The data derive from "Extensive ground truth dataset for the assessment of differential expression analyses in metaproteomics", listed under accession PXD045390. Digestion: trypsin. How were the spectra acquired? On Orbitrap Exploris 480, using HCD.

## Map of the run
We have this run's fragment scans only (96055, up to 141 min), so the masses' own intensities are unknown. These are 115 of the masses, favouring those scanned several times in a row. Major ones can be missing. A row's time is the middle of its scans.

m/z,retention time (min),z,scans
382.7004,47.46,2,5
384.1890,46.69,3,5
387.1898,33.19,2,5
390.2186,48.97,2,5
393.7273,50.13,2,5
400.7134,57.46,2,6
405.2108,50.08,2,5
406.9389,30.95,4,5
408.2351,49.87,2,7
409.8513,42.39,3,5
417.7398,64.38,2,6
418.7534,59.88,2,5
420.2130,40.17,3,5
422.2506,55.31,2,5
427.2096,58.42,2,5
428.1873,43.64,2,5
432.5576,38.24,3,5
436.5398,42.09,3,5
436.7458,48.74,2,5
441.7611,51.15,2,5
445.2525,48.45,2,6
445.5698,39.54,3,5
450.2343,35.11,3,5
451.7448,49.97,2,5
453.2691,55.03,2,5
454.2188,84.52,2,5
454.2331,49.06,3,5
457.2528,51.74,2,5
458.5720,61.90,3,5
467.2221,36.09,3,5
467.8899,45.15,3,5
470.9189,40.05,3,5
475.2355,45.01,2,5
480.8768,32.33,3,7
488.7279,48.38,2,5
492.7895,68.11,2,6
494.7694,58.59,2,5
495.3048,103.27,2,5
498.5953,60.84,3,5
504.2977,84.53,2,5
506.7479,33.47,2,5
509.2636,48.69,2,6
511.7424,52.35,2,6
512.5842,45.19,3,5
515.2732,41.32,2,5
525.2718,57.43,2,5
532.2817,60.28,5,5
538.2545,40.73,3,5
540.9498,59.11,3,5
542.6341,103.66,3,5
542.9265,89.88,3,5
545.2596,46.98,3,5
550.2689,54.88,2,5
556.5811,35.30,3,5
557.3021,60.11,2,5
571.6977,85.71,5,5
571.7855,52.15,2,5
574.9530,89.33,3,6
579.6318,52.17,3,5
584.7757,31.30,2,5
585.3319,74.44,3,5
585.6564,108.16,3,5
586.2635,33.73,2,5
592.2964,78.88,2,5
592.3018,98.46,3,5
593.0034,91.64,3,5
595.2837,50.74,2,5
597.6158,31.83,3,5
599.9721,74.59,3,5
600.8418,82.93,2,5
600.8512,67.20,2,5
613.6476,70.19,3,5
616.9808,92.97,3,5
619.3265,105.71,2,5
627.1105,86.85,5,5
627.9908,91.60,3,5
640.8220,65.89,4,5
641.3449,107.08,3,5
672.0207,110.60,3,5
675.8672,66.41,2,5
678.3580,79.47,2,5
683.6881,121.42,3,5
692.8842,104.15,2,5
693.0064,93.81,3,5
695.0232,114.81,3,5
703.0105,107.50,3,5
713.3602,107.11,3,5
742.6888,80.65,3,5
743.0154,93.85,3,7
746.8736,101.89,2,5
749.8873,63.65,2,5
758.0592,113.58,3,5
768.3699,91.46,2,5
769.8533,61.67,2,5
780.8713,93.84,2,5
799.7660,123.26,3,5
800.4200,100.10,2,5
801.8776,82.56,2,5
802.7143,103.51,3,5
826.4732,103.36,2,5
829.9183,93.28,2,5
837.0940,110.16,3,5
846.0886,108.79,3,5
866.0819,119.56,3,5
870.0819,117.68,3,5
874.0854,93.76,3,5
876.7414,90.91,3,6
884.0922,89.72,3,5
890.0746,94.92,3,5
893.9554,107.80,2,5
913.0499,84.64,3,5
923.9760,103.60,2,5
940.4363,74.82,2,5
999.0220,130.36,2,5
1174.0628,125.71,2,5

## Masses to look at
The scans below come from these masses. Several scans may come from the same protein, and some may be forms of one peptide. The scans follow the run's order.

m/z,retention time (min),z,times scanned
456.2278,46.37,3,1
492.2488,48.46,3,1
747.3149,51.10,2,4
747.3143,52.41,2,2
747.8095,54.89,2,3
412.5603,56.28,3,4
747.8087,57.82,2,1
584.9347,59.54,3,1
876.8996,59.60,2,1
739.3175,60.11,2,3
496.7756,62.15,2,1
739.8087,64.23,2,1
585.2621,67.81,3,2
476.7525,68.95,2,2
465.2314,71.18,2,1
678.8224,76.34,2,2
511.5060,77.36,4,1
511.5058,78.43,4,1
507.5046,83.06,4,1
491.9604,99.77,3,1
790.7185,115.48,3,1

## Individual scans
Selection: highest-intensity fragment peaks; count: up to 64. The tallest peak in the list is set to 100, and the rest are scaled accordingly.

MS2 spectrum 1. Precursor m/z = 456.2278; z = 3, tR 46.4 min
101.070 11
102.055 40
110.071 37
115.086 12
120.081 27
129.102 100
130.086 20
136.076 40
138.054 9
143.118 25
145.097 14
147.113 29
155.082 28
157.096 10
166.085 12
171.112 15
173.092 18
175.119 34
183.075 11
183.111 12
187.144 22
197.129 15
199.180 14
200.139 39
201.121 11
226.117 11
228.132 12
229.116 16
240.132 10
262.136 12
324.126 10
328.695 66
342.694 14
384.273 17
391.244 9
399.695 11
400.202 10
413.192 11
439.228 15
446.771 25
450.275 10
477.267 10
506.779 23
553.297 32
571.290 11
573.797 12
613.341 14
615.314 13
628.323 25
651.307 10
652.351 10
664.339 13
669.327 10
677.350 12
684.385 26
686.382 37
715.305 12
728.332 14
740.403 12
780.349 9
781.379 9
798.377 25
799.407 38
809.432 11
Rank 1: M(ox)YKFEVYKDK (probable, 90%)
Assignments:
mz,ion
102.06,immonium E
120.08,immonium F
129.10,y1-H2O
130.09,y1-NH3
136.08,immonium Y
147.11,y1
262.14,y2
553.30,y4
715.31,b5

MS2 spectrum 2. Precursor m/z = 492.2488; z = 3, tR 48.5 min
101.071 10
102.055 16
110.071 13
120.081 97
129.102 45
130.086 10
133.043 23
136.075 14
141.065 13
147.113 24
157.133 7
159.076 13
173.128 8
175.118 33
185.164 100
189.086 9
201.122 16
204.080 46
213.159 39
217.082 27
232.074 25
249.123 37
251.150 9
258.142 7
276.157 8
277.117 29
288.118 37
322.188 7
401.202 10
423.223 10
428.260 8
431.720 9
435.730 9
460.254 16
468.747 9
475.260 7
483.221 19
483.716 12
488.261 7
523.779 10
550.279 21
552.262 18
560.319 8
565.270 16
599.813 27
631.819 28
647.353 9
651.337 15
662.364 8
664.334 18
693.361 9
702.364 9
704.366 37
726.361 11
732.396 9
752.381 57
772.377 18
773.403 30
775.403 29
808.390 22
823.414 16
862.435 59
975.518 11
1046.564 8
Rank 1: FEVYKDKGGEFR (confident, 99%)
Assignments:
mz,ion
102.06,immonium E
120.08,immonium F
136.08,immonium Y
175.12,y1
249.12,a2
277.12,b2
322.19,y2
468.75,y8^2+
550.28,y9^2+
565.27,y5
599.81,y10^2+
664.33,y11^2+
693.36,y6
808.39,y7
Probable co-eluting peptide: C(cam)ATVEFEK [z=2] - y1 147.11, b2 232.07, y2 276.16, y3 423.22, y4 552.26, y5 651.34, y6 752.38, y7 823.41

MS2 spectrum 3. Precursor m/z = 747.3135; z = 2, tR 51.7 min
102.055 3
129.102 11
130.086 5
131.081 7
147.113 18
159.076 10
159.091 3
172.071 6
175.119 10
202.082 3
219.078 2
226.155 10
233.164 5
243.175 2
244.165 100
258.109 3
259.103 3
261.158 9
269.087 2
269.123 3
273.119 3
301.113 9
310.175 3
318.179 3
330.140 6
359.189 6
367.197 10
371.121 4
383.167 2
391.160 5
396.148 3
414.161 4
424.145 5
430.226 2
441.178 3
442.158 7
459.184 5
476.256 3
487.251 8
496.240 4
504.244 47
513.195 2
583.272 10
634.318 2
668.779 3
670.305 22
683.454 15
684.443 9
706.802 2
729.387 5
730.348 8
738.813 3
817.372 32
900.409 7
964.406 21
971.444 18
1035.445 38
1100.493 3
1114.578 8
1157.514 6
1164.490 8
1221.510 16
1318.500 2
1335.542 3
Rank 1: ASNGEAM(ox)FSSEGYK (confident, 99%)
Assignments:
mz,ion
102.06,immonium E
129.10,y1-H2O
130.09,y1-NH3
131.08,a2
147.11,y1
159.08,b2
258.11,int. GEA
259.10,int. SNG
273.12,b3
301.11,int. NGE
310.18,y2
330.14,b4
367.20,y3
442.16,b5-NH3
459.18,b5
496.24,y4
513.20,b6-NH3
583.27,y5
670.31,y6
817.37,y7
900.41,y8-CH4SO
964.41,y8
971.44,y9-CH4SO
1035.45,y9
1100.49,y10-CH4SO
1157.51,y11-CH4SO
1164.49,y10
1221.51,y11
1335.54,y12

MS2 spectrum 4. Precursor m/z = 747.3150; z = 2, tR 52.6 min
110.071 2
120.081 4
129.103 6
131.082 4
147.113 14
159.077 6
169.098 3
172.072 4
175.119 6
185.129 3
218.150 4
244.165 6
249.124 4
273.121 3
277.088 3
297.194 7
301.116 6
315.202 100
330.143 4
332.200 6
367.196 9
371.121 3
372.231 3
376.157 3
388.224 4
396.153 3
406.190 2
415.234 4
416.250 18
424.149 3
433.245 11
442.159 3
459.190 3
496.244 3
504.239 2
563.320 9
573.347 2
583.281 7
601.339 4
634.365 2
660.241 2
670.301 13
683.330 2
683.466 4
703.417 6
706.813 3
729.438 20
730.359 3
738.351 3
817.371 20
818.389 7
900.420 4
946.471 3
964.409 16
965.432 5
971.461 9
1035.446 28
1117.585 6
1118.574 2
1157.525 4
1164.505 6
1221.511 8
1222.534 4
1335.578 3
The same precursor as scan 3. The peaks in common include that scan's y4, y5, y6, y7, y8, y9, y10 and y11.
Rank 1: ASNGEAM(ox)FSSEGYK (confident, 99%)
Assignments:
mz,ion
120.08,immonium F
129.10,y1-H2O
131.08,a2
147.11,y1
159.08,b2
273.12,b3
301.12,int. NGE
330.14,b4
367.20,y3
442.16,b5-NH3
459.19,b5
496.24,y4
583.28,y5
660.24,b7-NH3
670.30,y6
817.37,y7
964.41,y8
1035.45,y9
1164.51,y10
1221.51,y11
1335.58,y12

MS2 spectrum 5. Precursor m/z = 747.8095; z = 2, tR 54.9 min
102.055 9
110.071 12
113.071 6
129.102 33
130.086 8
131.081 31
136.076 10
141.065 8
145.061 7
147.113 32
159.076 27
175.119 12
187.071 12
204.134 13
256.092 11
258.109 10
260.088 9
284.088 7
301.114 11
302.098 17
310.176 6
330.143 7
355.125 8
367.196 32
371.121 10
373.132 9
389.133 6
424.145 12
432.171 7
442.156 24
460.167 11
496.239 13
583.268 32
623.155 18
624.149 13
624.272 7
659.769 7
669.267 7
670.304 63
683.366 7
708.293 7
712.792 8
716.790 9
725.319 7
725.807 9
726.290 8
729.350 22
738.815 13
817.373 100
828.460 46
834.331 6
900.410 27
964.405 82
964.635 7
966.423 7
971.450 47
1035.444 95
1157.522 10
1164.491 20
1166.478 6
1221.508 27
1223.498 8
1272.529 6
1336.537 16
Relative to scan 4, this peptide measures about 0.99 Da heavier. Recurring here: that scan's y4, y5, y6, y7, y8, y9, y10 and y11. Shifted by that mass: that scan's b5 to 460.17.
Rank 1: ASN(deam)GEAM(ox)FSSEGYK (confident, 99%)
Assignments:
mz,ion
102.06,immonium E
129.10,y1-H2O
130.09,y1-NH3
131.08,a2
136.08,immonium Y
141.07,b2-H2O
147.11,y1
159.08,b2
187.07,int. GE
256.09,b3-H2O
258.11,int. GEA
260.09,int. SN(deam)G
284.09,int. N(deam)GE-H2O
302.10,int. N(deam)GE
310.18,y2
367.20,y3
373.13,int. N(deam)GEA
432.17,a5
442.16,b5-H2O
460.17,b5
496.24,y4
583.27,y5
659.77,y12-H2O^2+
670.30,y6
817.37,y7
900.41,y8-CH4SO
964.41,y8
971.45,y9-CH4SO
1035.44,y9
1164.49,y10
1221.51,y11
1272.53,y12-CH4SO
1336.54,y12

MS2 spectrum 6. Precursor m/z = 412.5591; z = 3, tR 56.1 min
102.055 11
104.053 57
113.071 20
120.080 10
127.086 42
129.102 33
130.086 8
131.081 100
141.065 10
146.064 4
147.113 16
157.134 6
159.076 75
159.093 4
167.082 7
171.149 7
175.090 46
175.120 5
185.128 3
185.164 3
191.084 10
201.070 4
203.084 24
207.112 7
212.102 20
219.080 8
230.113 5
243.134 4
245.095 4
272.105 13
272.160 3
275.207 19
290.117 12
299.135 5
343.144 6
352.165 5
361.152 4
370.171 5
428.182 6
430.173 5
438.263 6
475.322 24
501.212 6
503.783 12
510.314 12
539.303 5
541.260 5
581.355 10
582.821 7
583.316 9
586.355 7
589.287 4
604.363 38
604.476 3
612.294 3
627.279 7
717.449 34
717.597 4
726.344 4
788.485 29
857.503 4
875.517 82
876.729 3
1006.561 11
Rank 1: ASAMSAIESIKK (confident, 99%)
Assignments:
mz,ion
102.06,immonium E
104.05,immonium M
129.10,y1-H2O
130.09,y1-NH3
131.08,a2
141.07,b2-H2O
147.11,y1
157.13,int. AI-CO
159.08,b2
175.09,int. AM-CO
185.13,int. AI
191.08,int. MS-CO
201.07,int. MS-H2O
203.08,int. AM
212.10,b3-H2O
219.08,int. MS
230.11,b3
243.13,int. IE
272.11,int. SAM-H2O
272.16,int. SAI
275.21,y2
290.12,int. SAM
343.14,b4-H2O
361.15,b4
430.17,b5-H2O
438.26,y8^2+
475.32,y4
501.21,b6-H2O
503.78,y9^2+
539.30,y10^2+
582.82,y11^2+
586.36,y5-H2O
604.36,y5
717.45,y6
788.49,y7
857.50,y8-H2O
875.52,y8
1006.56,y9

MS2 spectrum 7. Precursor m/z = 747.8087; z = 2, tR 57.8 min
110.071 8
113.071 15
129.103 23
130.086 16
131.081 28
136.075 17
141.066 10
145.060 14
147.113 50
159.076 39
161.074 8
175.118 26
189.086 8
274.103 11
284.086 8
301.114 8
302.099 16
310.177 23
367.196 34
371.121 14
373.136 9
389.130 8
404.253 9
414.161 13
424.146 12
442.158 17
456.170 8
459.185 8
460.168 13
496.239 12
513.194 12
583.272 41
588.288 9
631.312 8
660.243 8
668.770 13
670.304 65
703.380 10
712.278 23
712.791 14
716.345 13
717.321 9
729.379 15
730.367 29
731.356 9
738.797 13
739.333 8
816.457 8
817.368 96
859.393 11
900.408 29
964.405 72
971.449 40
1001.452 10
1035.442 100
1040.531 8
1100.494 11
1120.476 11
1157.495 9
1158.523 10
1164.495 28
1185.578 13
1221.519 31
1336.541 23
The same precursor as scan 5, but 3 min later. Recurring here: scan 5's y5, y6, y7, y8, y9, y10, y11 and y12.
Rank 1: ASN(deam)GEAM(ox)FSSEGYK (confident, 99%)
Assignments:
mz,ion
129.10,y1-H2O
130.09,y1-NH3
131.08,a2
136.08,immonium Y
141.07,b2-H2O
147.11,y1
159.08,b2
274.10,b3
284.09,int. N(deam)GE-H2O
302.10,int. N(deam)GE
310.18,y2
367.20,y3
373.14,int. N(deam)GEA
389.13,int. SN(deam)GE
442.16,b5-H2O
460.17,b5
496.24,y4
513.19,b6-H2O
583.27,y5
668.77,y12^2+
670.30,y6
712.28,y13^2+
738.80,precursor-H2O^2+
817.37,y7
900.41,y8-CH4SO
964.41,y8
971.45,y9-CH4SO
1035.44,y9
1100.49,y10-CH4SO
1164.50,y10
1221.52,y11
1336.54,y12

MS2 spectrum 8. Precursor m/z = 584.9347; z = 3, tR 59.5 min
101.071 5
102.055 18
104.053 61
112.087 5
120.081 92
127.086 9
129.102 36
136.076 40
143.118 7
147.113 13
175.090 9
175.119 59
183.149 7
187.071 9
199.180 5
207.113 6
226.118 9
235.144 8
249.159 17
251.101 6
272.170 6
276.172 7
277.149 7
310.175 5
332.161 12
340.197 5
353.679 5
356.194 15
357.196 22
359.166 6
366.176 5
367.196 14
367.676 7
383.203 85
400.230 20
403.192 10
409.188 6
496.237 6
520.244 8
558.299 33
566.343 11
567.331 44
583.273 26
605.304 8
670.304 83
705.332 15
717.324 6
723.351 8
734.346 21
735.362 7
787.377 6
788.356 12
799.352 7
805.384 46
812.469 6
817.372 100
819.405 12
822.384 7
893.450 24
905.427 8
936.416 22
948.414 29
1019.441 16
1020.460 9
Relative to scan 4, the neutral mass is about 259.17 Da heavier. Recurring here: that scan's y1, y3, y4, y5, y6 and y7.
Rank 1: FKASNGEAMFSSEGYK (confident, 99%)
Assignments:
mz,ion
102.06,immonium E
104.05,immonium M
120.08,immonium F
129.10,y1-H2O
136.08,immonium Y
147.11,y1
187.07,int. GE
276.17,b2
310.18,y2
359.17,b7-NH3^2+
367.20,y3
367.68,b7^2+
403.19,b8^2+
409.19,y7^2+
496.24,y4
583.27,y5
605.30,b6
670.30,y6
717.32,b7-NH3
734.35,b7
787.38,b8-H2O
788.36,b8-NH3
799.35,y7-H2O
805.38,b8
817.37,y7
936.42,b9
948.41,y8
1019.44,y9

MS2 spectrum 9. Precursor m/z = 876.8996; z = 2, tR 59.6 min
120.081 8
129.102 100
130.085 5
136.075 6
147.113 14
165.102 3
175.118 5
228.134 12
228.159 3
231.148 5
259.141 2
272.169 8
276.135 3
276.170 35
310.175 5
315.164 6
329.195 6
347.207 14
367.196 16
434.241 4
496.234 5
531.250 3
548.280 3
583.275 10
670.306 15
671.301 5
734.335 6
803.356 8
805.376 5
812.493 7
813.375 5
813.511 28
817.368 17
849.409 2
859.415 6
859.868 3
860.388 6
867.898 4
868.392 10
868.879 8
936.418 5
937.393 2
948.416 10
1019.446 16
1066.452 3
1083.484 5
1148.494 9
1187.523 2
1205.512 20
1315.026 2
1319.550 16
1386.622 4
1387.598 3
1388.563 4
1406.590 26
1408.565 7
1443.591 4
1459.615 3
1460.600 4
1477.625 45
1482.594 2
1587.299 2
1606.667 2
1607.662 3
The same neutral mass as scan 8, in a different charge state and at about the same time. The peaks in common include scan 8's y2, y3, y4, y5, y6, y7, y8 and y9.
Rank 1: FKASNGEAMFSSEGYK (confident, 99%)
Assignments:
mz,ion
120.08,immonium F
129.10,y1-H2O
130.09,y1-NH3
136.08,immonium Y
147.11,y1
259.14,b2-NH3
276.17,b2
310.18,y2
329.20,b3-H2O
347.21,b3
367.20,y3
434.24,b4
496.23,y4
531.25,b5-NH3
548.28,b5
583.28,y5
670.31,y6
734.34,b7
803.36,y15^2+
805.38,b8
817.37,y7
867.90,precursor-H2O^2+
868.39,precursor-NH3^2+
936.42,b9
948.42,y8
1019.45,y9
1066.45,b10-NH3
1083.48,b10
1148.49,y10
1187.52,y11-H2O
1205.51,y11
1319.55,y12
1386.62,b13
1388.56,y13-H2O
1406.59,y13
1459.62,y14-H2O
1460.60,y14-NH3
1477.63,y14
1606.67,b15
1607.66,b15 M+1

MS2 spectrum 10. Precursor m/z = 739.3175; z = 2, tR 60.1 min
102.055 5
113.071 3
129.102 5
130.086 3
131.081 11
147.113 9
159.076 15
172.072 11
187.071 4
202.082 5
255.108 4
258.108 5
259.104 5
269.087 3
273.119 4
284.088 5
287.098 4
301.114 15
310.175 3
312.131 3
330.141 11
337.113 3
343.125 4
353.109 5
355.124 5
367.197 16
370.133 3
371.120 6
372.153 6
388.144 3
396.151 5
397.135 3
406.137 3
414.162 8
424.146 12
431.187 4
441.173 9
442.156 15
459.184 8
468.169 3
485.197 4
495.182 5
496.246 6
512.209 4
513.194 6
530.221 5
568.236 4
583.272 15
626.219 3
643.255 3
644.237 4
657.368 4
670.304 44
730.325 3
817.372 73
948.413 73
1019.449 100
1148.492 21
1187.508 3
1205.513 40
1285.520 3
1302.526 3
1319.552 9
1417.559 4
Compared with scan 3, this peptide measures about 15.99 Da lighter. Recurring here: that scan's b4, b5, y1, y2, y3, y5, y6 and y7. Shifted by that mass: that scan's y8 to 948.41, y9 to 1019.45, y10 to 1148.49, y11 to 1205.51, y12 to 1319.55.
Rank 1: ASNGEAMFSSEGYK (confident, 99%)
Assignments:
mz,ion
102.06,immonium E
129.10,y1-H2O
130.09,y1-NH3
131.08,a2
147.11,y1
159.08,b2
172.07,int. NG
187.07,int. GE
202.08,int. SN
255.11,b3-H2O
258.11,int. GEA
259.10,int. SNG
273.12,b3
301.11,int. NGE
310.18,y2
312.13,b4-H2O
330.14,b4
367.20,y3
372.15,int. NGEA
388.14,int. SNGE
431.19,a5
441.17,b5-H2O
442.16,b5-NH3
459.18,b5
512.21,b6-H2O
513.19,b6-NH3
530.22,b6
583.27,y5
643.26,b7-H2O
644.24,b7-NH3
670.30,y6
817.37,y7
948.41,y8
1019.45,y9
1148.49,y10
1187.51,y11-H2O
1205.51,y11
1302.53,y12-NH3
1319.55,y12

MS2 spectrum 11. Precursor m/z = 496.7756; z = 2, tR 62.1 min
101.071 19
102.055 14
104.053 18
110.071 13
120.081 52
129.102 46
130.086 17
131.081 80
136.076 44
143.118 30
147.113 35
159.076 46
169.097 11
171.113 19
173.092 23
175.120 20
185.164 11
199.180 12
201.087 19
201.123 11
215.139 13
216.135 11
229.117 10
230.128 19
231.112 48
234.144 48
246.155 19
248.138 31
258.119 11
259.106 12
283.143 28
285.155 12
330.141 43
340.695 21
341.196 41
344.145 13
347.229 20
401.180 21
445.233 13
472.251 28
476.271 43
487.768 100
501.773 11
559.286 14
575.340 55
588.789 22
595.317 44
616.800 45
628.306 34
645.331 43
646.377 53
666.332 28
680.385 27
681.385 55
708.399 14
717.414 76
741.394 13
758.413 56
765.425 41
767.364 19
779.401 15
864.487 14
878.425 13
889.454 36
Rank 1: QFAAVEISK (confident, 99%)
Assignments:
mz,ion
101.07,a1
102.06,immonium E
120.08,immonium F
129.10,y1-H2O
130.09,y1-NH3
147.11,y1
216.14,y2-H2O
230.13,y4-NH3^2+
234.14,y2
248.14,a2
259.11,b2-NH3
330.14,b3-NH3
347.23,y3
401.18,b4-NH3
476.27,y4
487.77,precursor-H2O^2+
575.34,y5
628.31,b6-H2O
646.38,y6
717.41,y7
741.39,b7-H2O
864.49,y8

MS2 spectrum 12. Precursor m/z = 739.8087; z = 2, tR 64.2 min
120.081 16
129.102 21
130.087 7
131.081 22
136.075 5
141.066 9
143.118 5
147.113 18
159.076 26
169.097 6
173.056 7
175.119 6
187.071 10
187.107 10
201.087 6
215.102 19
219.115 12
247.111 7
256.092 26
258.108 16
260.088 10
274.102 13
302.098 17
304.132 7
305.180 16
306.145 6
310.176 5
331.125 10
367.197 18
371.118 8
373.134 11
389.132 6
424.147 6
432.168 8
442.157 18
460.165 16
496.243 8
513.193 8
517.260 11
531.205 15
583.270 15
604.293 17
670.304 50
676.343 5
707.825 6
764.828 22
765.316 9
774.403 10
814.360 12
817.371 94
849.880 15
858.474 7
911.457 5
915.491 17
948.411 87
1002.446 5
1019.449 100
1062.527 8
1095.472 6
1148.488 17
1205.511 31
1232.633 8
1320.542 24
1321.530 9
Compared with scan 10, the neutral mass is about 0.98 Da heavier. Recurring here: that scan's y3, y5, y6, y7, y8, y9, y10 and y11. Moved by the same mass: scan 10's b3 to 274.10, b4 to 331.13, b5 to 460.17, b6 to 531.21, y12 to 1320.54.
Rank 1: ASN(deam)GEAMFSSEGYK (confident, 99%)
Assignments:
mz,ion
120.08,immonium F
129.10,y1-H2O
130.09,y1-NH3
131.08,a2
136.08,immonium Y
141.07,b2-H2O
147.11,y1
159.08,b2
173.06,int. N(deam)G
187.07,int. GE
201.09,int. EA
256.09,b3-H2O
258.11,int. GEA
260.09,int. SN(deam)G
274.10,b3
302.10,int. N(deam)GE
310.18,y2
331.13,b4
367.20,y3
373.13,int. N(deam)GEA
389.13,int. SN(deam)GE
432.17,a5
442.16,b5-H2O
460.17,b5
496.24,y4
513.19,b6-H2O
531.21,b6
583.27,y5
670.30,y6
817.37,y7
948.41,y8
1019.45,y9
1148.49,y10
1205.51,y11
1320.54,y12

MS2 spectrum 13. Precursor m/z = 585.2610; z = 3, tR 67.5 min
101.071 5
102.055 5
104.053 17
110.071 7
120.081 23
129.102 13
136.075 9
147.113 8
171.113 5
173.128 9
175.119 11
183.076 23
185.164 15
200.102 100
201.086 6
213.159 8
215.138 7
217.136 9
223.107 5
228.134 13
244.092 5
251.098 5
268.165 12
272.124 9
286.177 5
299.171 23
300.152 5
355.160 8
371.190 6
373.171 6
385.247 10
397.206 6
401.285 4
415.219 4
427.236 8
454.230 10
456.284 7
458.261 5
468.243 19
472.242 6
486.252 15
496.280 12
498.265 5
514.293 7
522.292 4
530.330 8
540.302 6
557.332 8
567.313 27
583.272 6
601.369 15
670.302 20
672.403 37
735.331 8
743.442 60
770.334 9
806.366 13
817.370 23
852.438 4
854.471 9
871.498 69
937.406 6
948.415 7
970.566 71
Relative to scan 9, this peptide measures about 0.98 Da heavier. Shared peaks include that scan's y1, y5, y6, y7 and y8. Shifted by that mass: scan 9's b8 to 806.37, b9 to 937.41.
Rank 1: FKASN(deam)GEAMFSSEGYK (likely, 80%)
Assignments:
mz,ion
102.06,immonium E
104.05,immonium M
120.08,immonium F
129.10,y1-H2O
136.08,immonium Y
147.11,y1
583.27,y5
670.30,y6
735.33,b7
806.37,b8
817.37,y7
937.41,b9
948.42,y8

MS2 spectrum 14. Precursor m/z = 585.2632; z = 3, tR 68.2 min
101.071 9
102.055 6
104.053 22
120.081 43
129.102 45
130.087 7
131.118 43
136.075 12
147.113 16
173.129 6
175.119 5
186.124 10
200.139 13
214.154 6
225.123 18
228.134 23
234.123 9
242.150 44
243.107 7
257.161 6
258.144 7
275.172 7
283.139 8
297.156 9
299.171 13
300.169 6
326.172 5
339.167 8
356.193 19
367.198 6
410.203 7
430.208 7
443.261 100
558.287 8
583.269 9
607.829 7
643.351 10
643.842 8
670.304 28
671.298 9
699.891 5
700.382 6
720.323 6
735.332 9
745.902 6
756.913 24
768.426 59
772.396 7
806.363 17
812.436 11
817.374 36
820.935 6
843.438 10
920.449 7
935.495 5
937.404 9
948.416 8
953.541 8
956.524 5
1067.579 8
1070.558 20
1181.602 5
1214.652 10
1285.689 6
Relative to scan 9, this peptide measures about 0.98 Da heavier. Recurring here: that scan's y1, y3, y5, y6, y7 and y8. Moved by the same mass: scan 9's b7 to 735.33, b8 to 806.36, b9 to 937.40.
Rank 1: FKASN(deam)GEAMFSSEGYK (likely, 80%)
Assignments:
mz,ion
102.06,immonium E
104.05,immonium M
120.08,immonium F
129.10,y1-H2O
130.09,y1-NH3
136.08,immonium Y
147.11,y1
367.20,y3
583.27,y5
670.30,y6
735.33,b7
806.36,b8
817.37,y7
937.40,b9
948.42,y8

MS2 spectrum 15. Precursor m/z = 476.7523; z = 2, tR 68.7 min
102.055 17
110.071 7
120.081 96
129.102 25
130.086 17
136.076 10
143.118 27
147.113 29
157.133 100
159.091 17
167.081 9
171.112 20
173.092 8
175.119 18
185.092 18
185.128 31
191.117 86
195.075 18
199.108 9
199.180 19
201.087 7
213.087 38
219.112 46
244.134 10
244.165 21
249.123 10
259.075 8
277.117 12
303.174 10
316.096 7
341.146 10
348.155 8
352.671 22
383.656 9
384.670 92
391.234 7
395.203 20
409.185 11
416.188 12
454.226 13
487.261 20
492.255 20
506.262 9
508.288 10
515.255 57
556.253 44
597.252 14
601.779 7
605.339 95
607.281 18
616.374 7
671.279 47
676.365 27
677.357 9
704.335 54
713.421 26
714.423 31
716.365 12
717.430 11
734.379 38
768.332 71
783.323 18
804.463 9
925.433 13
Rank 1: AFEPLGYR (likely, 70%)
Assignments:
mz,ion
102.06,immonium E
120.08,immonium F
136.08,immonium Y
175.12,y1
191.12,a2
219.11,b2
303.17,y5^2+
348.16,b3
395.20,y3
508.29,y4
605.34,y5
716.37,y6-H2O
734.38,y6

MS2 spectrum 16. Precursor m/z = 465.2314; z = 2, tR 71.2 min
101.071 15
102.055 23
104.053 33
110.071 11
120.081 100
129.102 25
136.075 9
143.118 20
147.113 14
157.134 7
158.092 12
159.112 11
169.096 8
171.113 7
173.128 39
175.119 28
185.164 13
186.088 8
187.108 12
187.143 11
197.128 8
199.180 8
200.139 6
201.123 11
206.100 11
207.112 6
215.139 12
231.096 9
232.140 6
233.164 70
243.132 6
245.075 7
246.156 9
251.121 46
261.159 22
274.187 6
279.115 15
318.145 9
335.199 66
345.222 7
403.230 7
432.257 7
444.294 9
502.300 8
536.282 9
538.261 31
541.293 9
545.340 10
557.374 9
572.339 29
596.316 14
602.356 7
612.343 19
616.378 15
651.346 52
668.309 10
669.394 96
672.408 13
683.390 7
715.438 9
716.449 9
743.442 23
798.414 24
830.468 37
Rank 1: MFLYEAR (confident, 99%)
Assignments:
mz,ion
102.06,immonium E
104.05,immonium M
120.08,immonium F
136.08,immonium Y
158.09,y1-NH3
175.12,y1
246.16,y2
251.12,a2
279.12,b2
538.26,y4
651.35,y5
798.41,y6
Probable co-eluting peptide: VSADLVLGR [z=2] - b2 187.11, y2 232.14, y3 345.22, y4 444.29, y5 557.37, y7 743.44, y8 830.47

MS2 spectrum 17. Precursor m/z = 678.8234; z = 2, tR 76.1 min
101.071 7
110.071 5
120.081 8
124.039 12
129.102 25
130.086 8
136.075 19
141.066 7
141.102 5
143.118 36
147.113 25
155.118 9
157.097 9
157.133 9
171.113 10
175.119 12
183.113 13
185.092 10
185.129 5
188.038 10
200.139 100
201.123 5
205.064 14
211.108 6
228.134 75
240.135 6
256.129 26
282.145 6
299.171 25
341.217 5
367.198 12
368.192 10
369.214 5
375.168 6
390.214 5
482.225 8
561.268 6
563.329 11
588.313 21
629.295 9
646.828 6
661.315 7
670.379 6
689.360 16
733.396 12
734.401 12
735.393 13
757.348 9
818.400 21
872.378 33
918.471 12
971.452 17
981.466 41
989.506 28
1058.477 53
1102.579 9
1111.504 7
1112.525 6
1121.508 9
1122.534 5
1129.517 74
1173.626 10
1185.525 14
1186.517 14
Rank 1: NLASVDQFDGYK (confident, 99%)
Assignments:
mz,ion
101.07,immonium Q
120.08,immonium F
129.10,y1-H2O
130.09,y1-NH3
136.08,immonium Y
147.11,y1
157.13,int. LA-CO
185.13,int. LA
200.14,a2
211.11,b2-NH3
228.13,b2
282.15,b3-NH3
299.17,b3
367.20,y3
368.19,b4-H2O
482.23,y4
629.30,y5
757.35,y6
872.38,y7
971.45,y8
1058.48,y9
1111.50,y10-H2O
1129.52,y10

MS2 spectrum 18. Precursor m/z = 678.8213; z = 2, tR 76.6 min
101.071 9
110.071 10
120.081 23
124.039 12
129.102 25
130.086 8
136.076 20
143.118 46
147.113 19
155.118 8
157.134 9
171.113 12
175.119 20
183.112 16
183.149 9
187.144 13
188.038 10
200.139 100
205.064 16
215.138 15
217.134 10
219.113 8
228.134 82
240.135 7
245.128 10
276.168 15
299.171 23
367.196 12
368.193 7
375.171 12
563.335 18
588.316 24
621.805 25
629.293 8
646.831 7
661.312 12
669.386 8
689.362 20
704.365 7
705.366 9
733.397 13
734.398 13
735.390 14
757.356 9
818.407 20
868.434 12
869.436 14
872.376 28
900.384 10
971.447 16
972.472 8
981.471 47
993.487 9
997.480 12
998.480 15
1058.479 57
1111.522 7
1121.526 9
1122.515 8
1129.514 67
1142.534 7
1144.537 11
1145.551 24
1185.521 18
The same precursor as scan 17 and at about the same time. Recurring here: that scan's y1, y3, y5, y6, y7, y8, y9 and y10.
Rank 1: NLASVDQFDGYK (confident, 99%)
Assignments:
mz,ion
101.07,immonium Q
120.08,immonium F
129.10,y1-H2O
130.09,y1-NH3
136.08,immonium Y
147.11,y1
200.14,a2
228.13,b2
299.17,b3
367.20,y3
368.19,b4-H2O
621.81,y11^2+
629.29,y5
757.36,y6
872.38,y7
971.45,y8
1058.48,y9
1129.51,y10

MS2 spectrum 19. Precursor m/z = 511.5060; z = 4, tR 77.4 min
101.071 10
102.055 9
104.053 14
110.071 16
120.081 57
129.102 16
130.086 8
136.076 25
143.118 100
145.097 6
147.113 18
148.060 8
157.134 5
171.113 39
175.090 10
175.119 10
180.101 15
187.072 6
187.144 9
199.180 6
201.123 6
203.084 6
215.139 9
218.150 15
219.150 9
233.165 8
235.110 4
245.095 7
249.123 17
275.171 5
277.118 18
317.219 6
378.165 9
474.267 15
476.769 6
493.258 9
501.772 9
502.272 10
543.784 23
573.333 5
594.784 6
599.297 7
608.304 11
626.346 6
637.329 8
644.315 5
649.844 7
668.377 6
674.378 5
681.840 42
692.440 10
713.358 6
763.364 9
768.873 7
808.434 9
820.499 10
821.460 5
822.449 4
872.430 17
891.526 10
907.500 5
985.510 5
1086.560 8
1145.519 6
Rank 1: LM(ox)VFPHDIEYEQHLAGK (possible, 60%)
Assignments:
mz,ion
101.07,immonium Q
102.06,immonium E
104.05,immonium M
110.07,immonium H
120.08,immonium F
129.10,y1-H2O
130.09,y1-NH3
136.08,immonium Y
147.11,y1
275.17,y3
768.87,y13^2+
Probable co-eluting peptide: AVFETLGM(ox)HDVVAK [z=3] - b2 171.11, y2 218.15, y3 317.22, y6 668.38, y8 872.43, y9 985.51, y10 1086.56

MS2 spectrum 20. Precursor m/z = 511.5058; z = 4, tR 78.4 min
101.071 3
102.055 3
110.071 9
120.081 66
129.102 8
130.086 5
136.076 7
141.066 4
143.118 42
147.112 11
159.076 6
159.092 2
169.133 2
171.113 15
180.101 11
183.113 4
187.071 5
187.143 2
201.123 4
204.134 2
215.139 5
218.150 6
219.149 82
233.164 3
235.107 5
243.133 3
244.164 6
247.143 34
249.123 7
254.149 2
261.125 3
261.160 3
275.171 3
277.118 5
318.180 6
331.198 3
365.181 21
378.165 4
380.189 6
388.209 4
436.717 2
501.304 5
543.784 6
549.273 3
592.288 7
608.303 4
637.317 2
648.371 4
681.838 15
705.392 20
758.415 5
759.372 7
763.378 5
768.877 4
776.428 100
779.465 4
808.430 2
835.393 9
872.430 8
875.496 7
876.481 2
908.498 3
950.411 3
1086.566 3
Rank 1: LM(ox)VFPHDIEYEQHLAGK (probable, 90%)
Assignments:
mz,ion
101.07,immonium Q
102.06,immonium E
110.07,immonium H
120.08,immonium F
129.10,y1-H2O
130.09,y1-NH3
136.08,immonium Y
147.11,y1
204.13,y2
261.13,b2
275.17,y3
768.88,y13^2+
Probable co-eluting peptide: FVAGFIGSPK [z=2] - y2 244.16, b2 247.14, b3 318.18, y3 331.20, y5 501.30, y6 648.37, y7 705.39, y8 776.43, y9 875.50

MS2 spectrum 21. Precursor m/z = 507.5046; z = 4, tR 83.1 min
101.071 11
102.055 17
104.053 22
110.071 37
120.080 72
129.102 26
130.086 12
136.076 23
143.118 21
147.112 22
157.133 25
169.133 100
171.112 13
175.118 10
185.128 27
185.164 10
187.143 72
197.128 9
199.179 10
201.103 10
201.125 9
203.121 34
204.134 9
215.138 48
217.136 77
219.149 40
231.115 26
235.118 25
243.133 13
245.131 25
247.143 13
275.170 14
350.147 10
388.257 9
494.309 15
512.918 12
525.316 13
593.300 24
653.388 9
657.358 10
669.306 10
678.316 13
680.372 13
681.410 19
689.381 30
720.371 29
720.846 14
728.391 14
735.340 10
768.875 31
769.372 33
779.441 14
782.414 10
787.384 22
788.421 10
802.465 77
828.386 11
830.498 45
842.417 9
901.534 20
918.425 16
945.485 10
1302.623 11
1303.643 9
Relative to scan 20, the neutral mass is about 16.00 Da lighter. The peaks in common include that scan's y1, y2, y3 and y13^2+.
Rank 1: LMVFPHDIEYEQHLAGK (confident, 99%)
Assignments:
mz,ion
101.07,immonium Q
102.06,immonium E
104.05,immonium M
110.07,immonium H
120.08,immonium F
129.10,y1-H2O
130.09,y1-NH3
136.08,immonium Y
147.11,y1
204.13,y2
217.14,a2
245.13,b2
275.17,y3
350.15,int. PHD
388.26,y4
512.92,y13^3+
525.32,y5
768.88,y13^2+
769.37,y13^2+ M+1
782.41,y7
842.42,y14^2+
945.49,y8
1302.62,y11

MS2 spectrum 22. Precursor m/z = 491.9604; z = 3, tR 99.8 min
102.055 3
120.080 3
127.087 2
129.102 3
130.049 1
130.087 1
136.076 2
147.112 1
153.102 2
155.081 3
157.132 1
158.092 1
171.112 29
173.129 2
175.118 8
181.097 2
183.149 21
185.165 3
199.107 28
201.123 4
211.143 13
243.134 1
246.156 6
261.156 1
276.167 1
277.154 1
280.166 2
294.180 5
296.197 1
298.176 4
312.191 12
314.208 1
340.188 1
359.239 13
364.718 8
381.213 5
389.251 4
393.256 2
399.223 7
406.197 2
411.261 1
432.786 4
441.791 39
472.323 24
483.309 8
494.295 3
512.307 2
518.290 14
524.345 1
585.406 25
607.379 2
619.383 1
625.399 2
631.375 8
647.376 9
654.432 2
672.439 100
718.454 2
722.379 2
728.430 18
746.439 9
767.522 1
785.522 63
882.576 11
Rank 1: KLYIEVPLELTR (probable, 90%)
Assignments:
mz,ion
102.06,immonium E
136.08,immonium Y
158.09,y1-NH3
175.12,y1
276.17,y2
364.72,y6^2+
389.25,y3
518.29,y4
619.38,a5
631.38,y5
647.38,b5
718.45,a6
728.43,y6
746.44,b6
Probable co-eluting peptide: TPLSLLLAR [z=2] - b2 199.11, y2 246.16, b3 312.19, y3 359.24, b4 399.22, y4 472.32, b5 512.31, y5 585.41, y6 672.44, y7 785.52, y8 882.58

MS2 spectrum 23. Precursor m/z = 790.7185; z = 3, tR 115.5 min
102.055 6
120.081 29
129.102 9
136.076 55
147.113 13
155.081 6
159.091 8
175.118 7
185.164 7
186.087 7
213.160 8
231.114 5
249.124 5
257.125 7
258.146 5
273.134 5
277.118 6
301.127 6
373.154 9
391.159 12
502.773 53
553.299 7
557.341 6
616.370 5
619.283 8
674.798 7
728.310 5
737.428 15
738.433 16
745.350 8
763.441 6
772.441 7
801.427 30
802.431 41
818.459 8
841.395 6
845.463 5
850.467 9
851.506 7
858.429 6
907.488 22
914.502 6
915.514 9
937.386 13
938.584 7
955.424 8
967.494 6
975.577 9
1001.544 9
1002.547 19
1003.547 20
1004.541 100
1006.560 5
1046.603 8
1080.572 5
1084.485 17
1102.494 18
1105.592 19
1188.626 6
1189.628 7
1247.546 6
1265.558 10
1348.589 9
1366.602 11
Rank 1: ESGPYGHINFYTPGSFENLLK (confident, 99%)
Assignments:
mz,ion
102.06,a1
120.08,immonium F
129.10,y1-H2O
136.08,immonium Y
147.11,y1
155.08,int. GP
502.77,y9^2+
553.30,y10^2+
616.37,y5
674.80,b12-H2O^2+
728.31,b7
763.44,y6
841.40,b8
850.47,y7
907.49,y8
955.42,b9
1004.54,y9
1084.49,b10-H2O
1102.49,b10
1105.59,y10
1247.55,b11-H2O
1265.56,b11
1348.59,b12-H2O
1366.60,b12
Probable co-eluting peptide: EFNWSLPM(ox)PTIAR [z=2] - y1 175.12, b2 277.12, b3 391.16, y5 557.34, y7 801.43, y9 1001.54

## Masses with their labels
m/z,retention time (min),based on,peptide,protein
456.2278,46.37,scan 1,M(ox)YKFEVYKDK,DUF1508 domain-containing protein (Q1MC22)
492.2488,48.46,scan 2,FEVYKDKGGEFR,DUF1508 domain-containing protein (Q1MC22)
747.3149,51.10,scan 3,ASNGEAM(ox)FSSEGYK,DUF1508 domain-containing protein (Q1MC22)
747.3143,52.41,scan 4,ASNGEAM(ox)FSSEGYK,DUF1508 domain-containing protein (Q1MC22)
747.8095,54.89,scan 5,ASN(deam)GEAM(ox)FSSEGYK,DUF1508 domain-containing protein (Q1MC22)
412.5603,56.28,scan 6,ASAMSAIESIKK,DUF1508 domain-containing protein (Q1MC22)
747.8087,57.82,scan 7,ASN(deam)GEAM(ox)FSSEGYK,DUF1508 domain-containing protein (Q1MC22)
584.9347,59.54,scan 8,FKASNGEAMFSSEGYK,DUF1508 domain-containing protein (Q1MC22)
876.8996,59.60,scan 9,FKASNGEAMFSSEGYK,DUF1508 domain-containing protein (Q1MC22)
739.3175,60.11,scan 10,ASNGEAMFSSEGYK,DUF1508 domain-containing protein (Q1MC22)
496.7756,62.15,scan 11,QFAAVEISK,Putative S-adenosyl-L-methionine (SAM)-MTase (Q7WYS5)
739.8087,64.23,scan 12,ASN(deam)GEAMFSSEGYK,DUF1508 domain-containing protein (Q1MC22)
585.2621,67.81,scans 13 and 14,FKASN(deam)GEAMFSSEGYK (uncertain),"DUF1508 domain-containing protein (Q1MC22), if the peptide is right"
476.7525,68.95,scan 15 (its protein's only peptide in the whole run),AFEPLGYR (uncertain),"VOC domain-containing protein (Q1MES7), if the peptide is right (rests on one peptide)"
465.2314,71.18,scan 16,MFLYEAR,Putative S-adenosyl-L-methionine (SAM)-MTase (Q7WYS5)
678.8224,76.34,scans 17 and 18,NLASVDQFDGYK,Putative S-adenosyl-L-methionine (SAM)-MTase (Q7WYS5)
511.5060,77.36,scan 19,LM(ox)VFPHDIEYEQHLAGK (uncertain),"Putative S-adenosyl-L-methionine (SAM)-MTase (Q7WYS5), if the peptide is right"
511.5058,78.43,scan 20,LM(ox)VFPHDIEYEQHLAGK,Putative S-adenosyl-L-methionine (SAM)-MTase (Q7WYS5)
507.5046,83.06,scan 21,LMVFPHDIEYEQHLAGK,Putative S-adenosyl-L-methionine (SAM)-MTase (Q7WYS5)
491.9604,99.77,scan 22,KLYIEVPLELTR,Putative S-adenosyl-L-methionine (SAM)-MTase (Q7WYS5)
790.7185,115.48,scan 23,ESGPYGHINFYTPGSFENLLK,Putative S-adenosyl-L-methionine (SAM)-MTase (Q7WYS5)

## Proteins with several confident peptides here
- Scans 1, 2, 3, 4, 5, 6, 7, 8, 9, 10 and 12: 5 peptides of DUF1508 domain-containing protein (RL4020, Q1MC22, Rhizobium johnstonii). These scans cover residues 1-15, 18-33 and 36-47 of its 62 residues. Scans 13 and 14 may belong here too.
- Scans 11, 16, 17, 18, 20, 21, 22 and 23: 6 peptides of Putative S-adenosyl-L-methionine (SAM)-MTase (RL0808, Q7WYS5, Rhizobium johnstonii). These scans cover residues 69-77, 90-101, 126-132, 137-148, 156-176 and 185-201 of its 236 residues. Scan 19 may belong here too.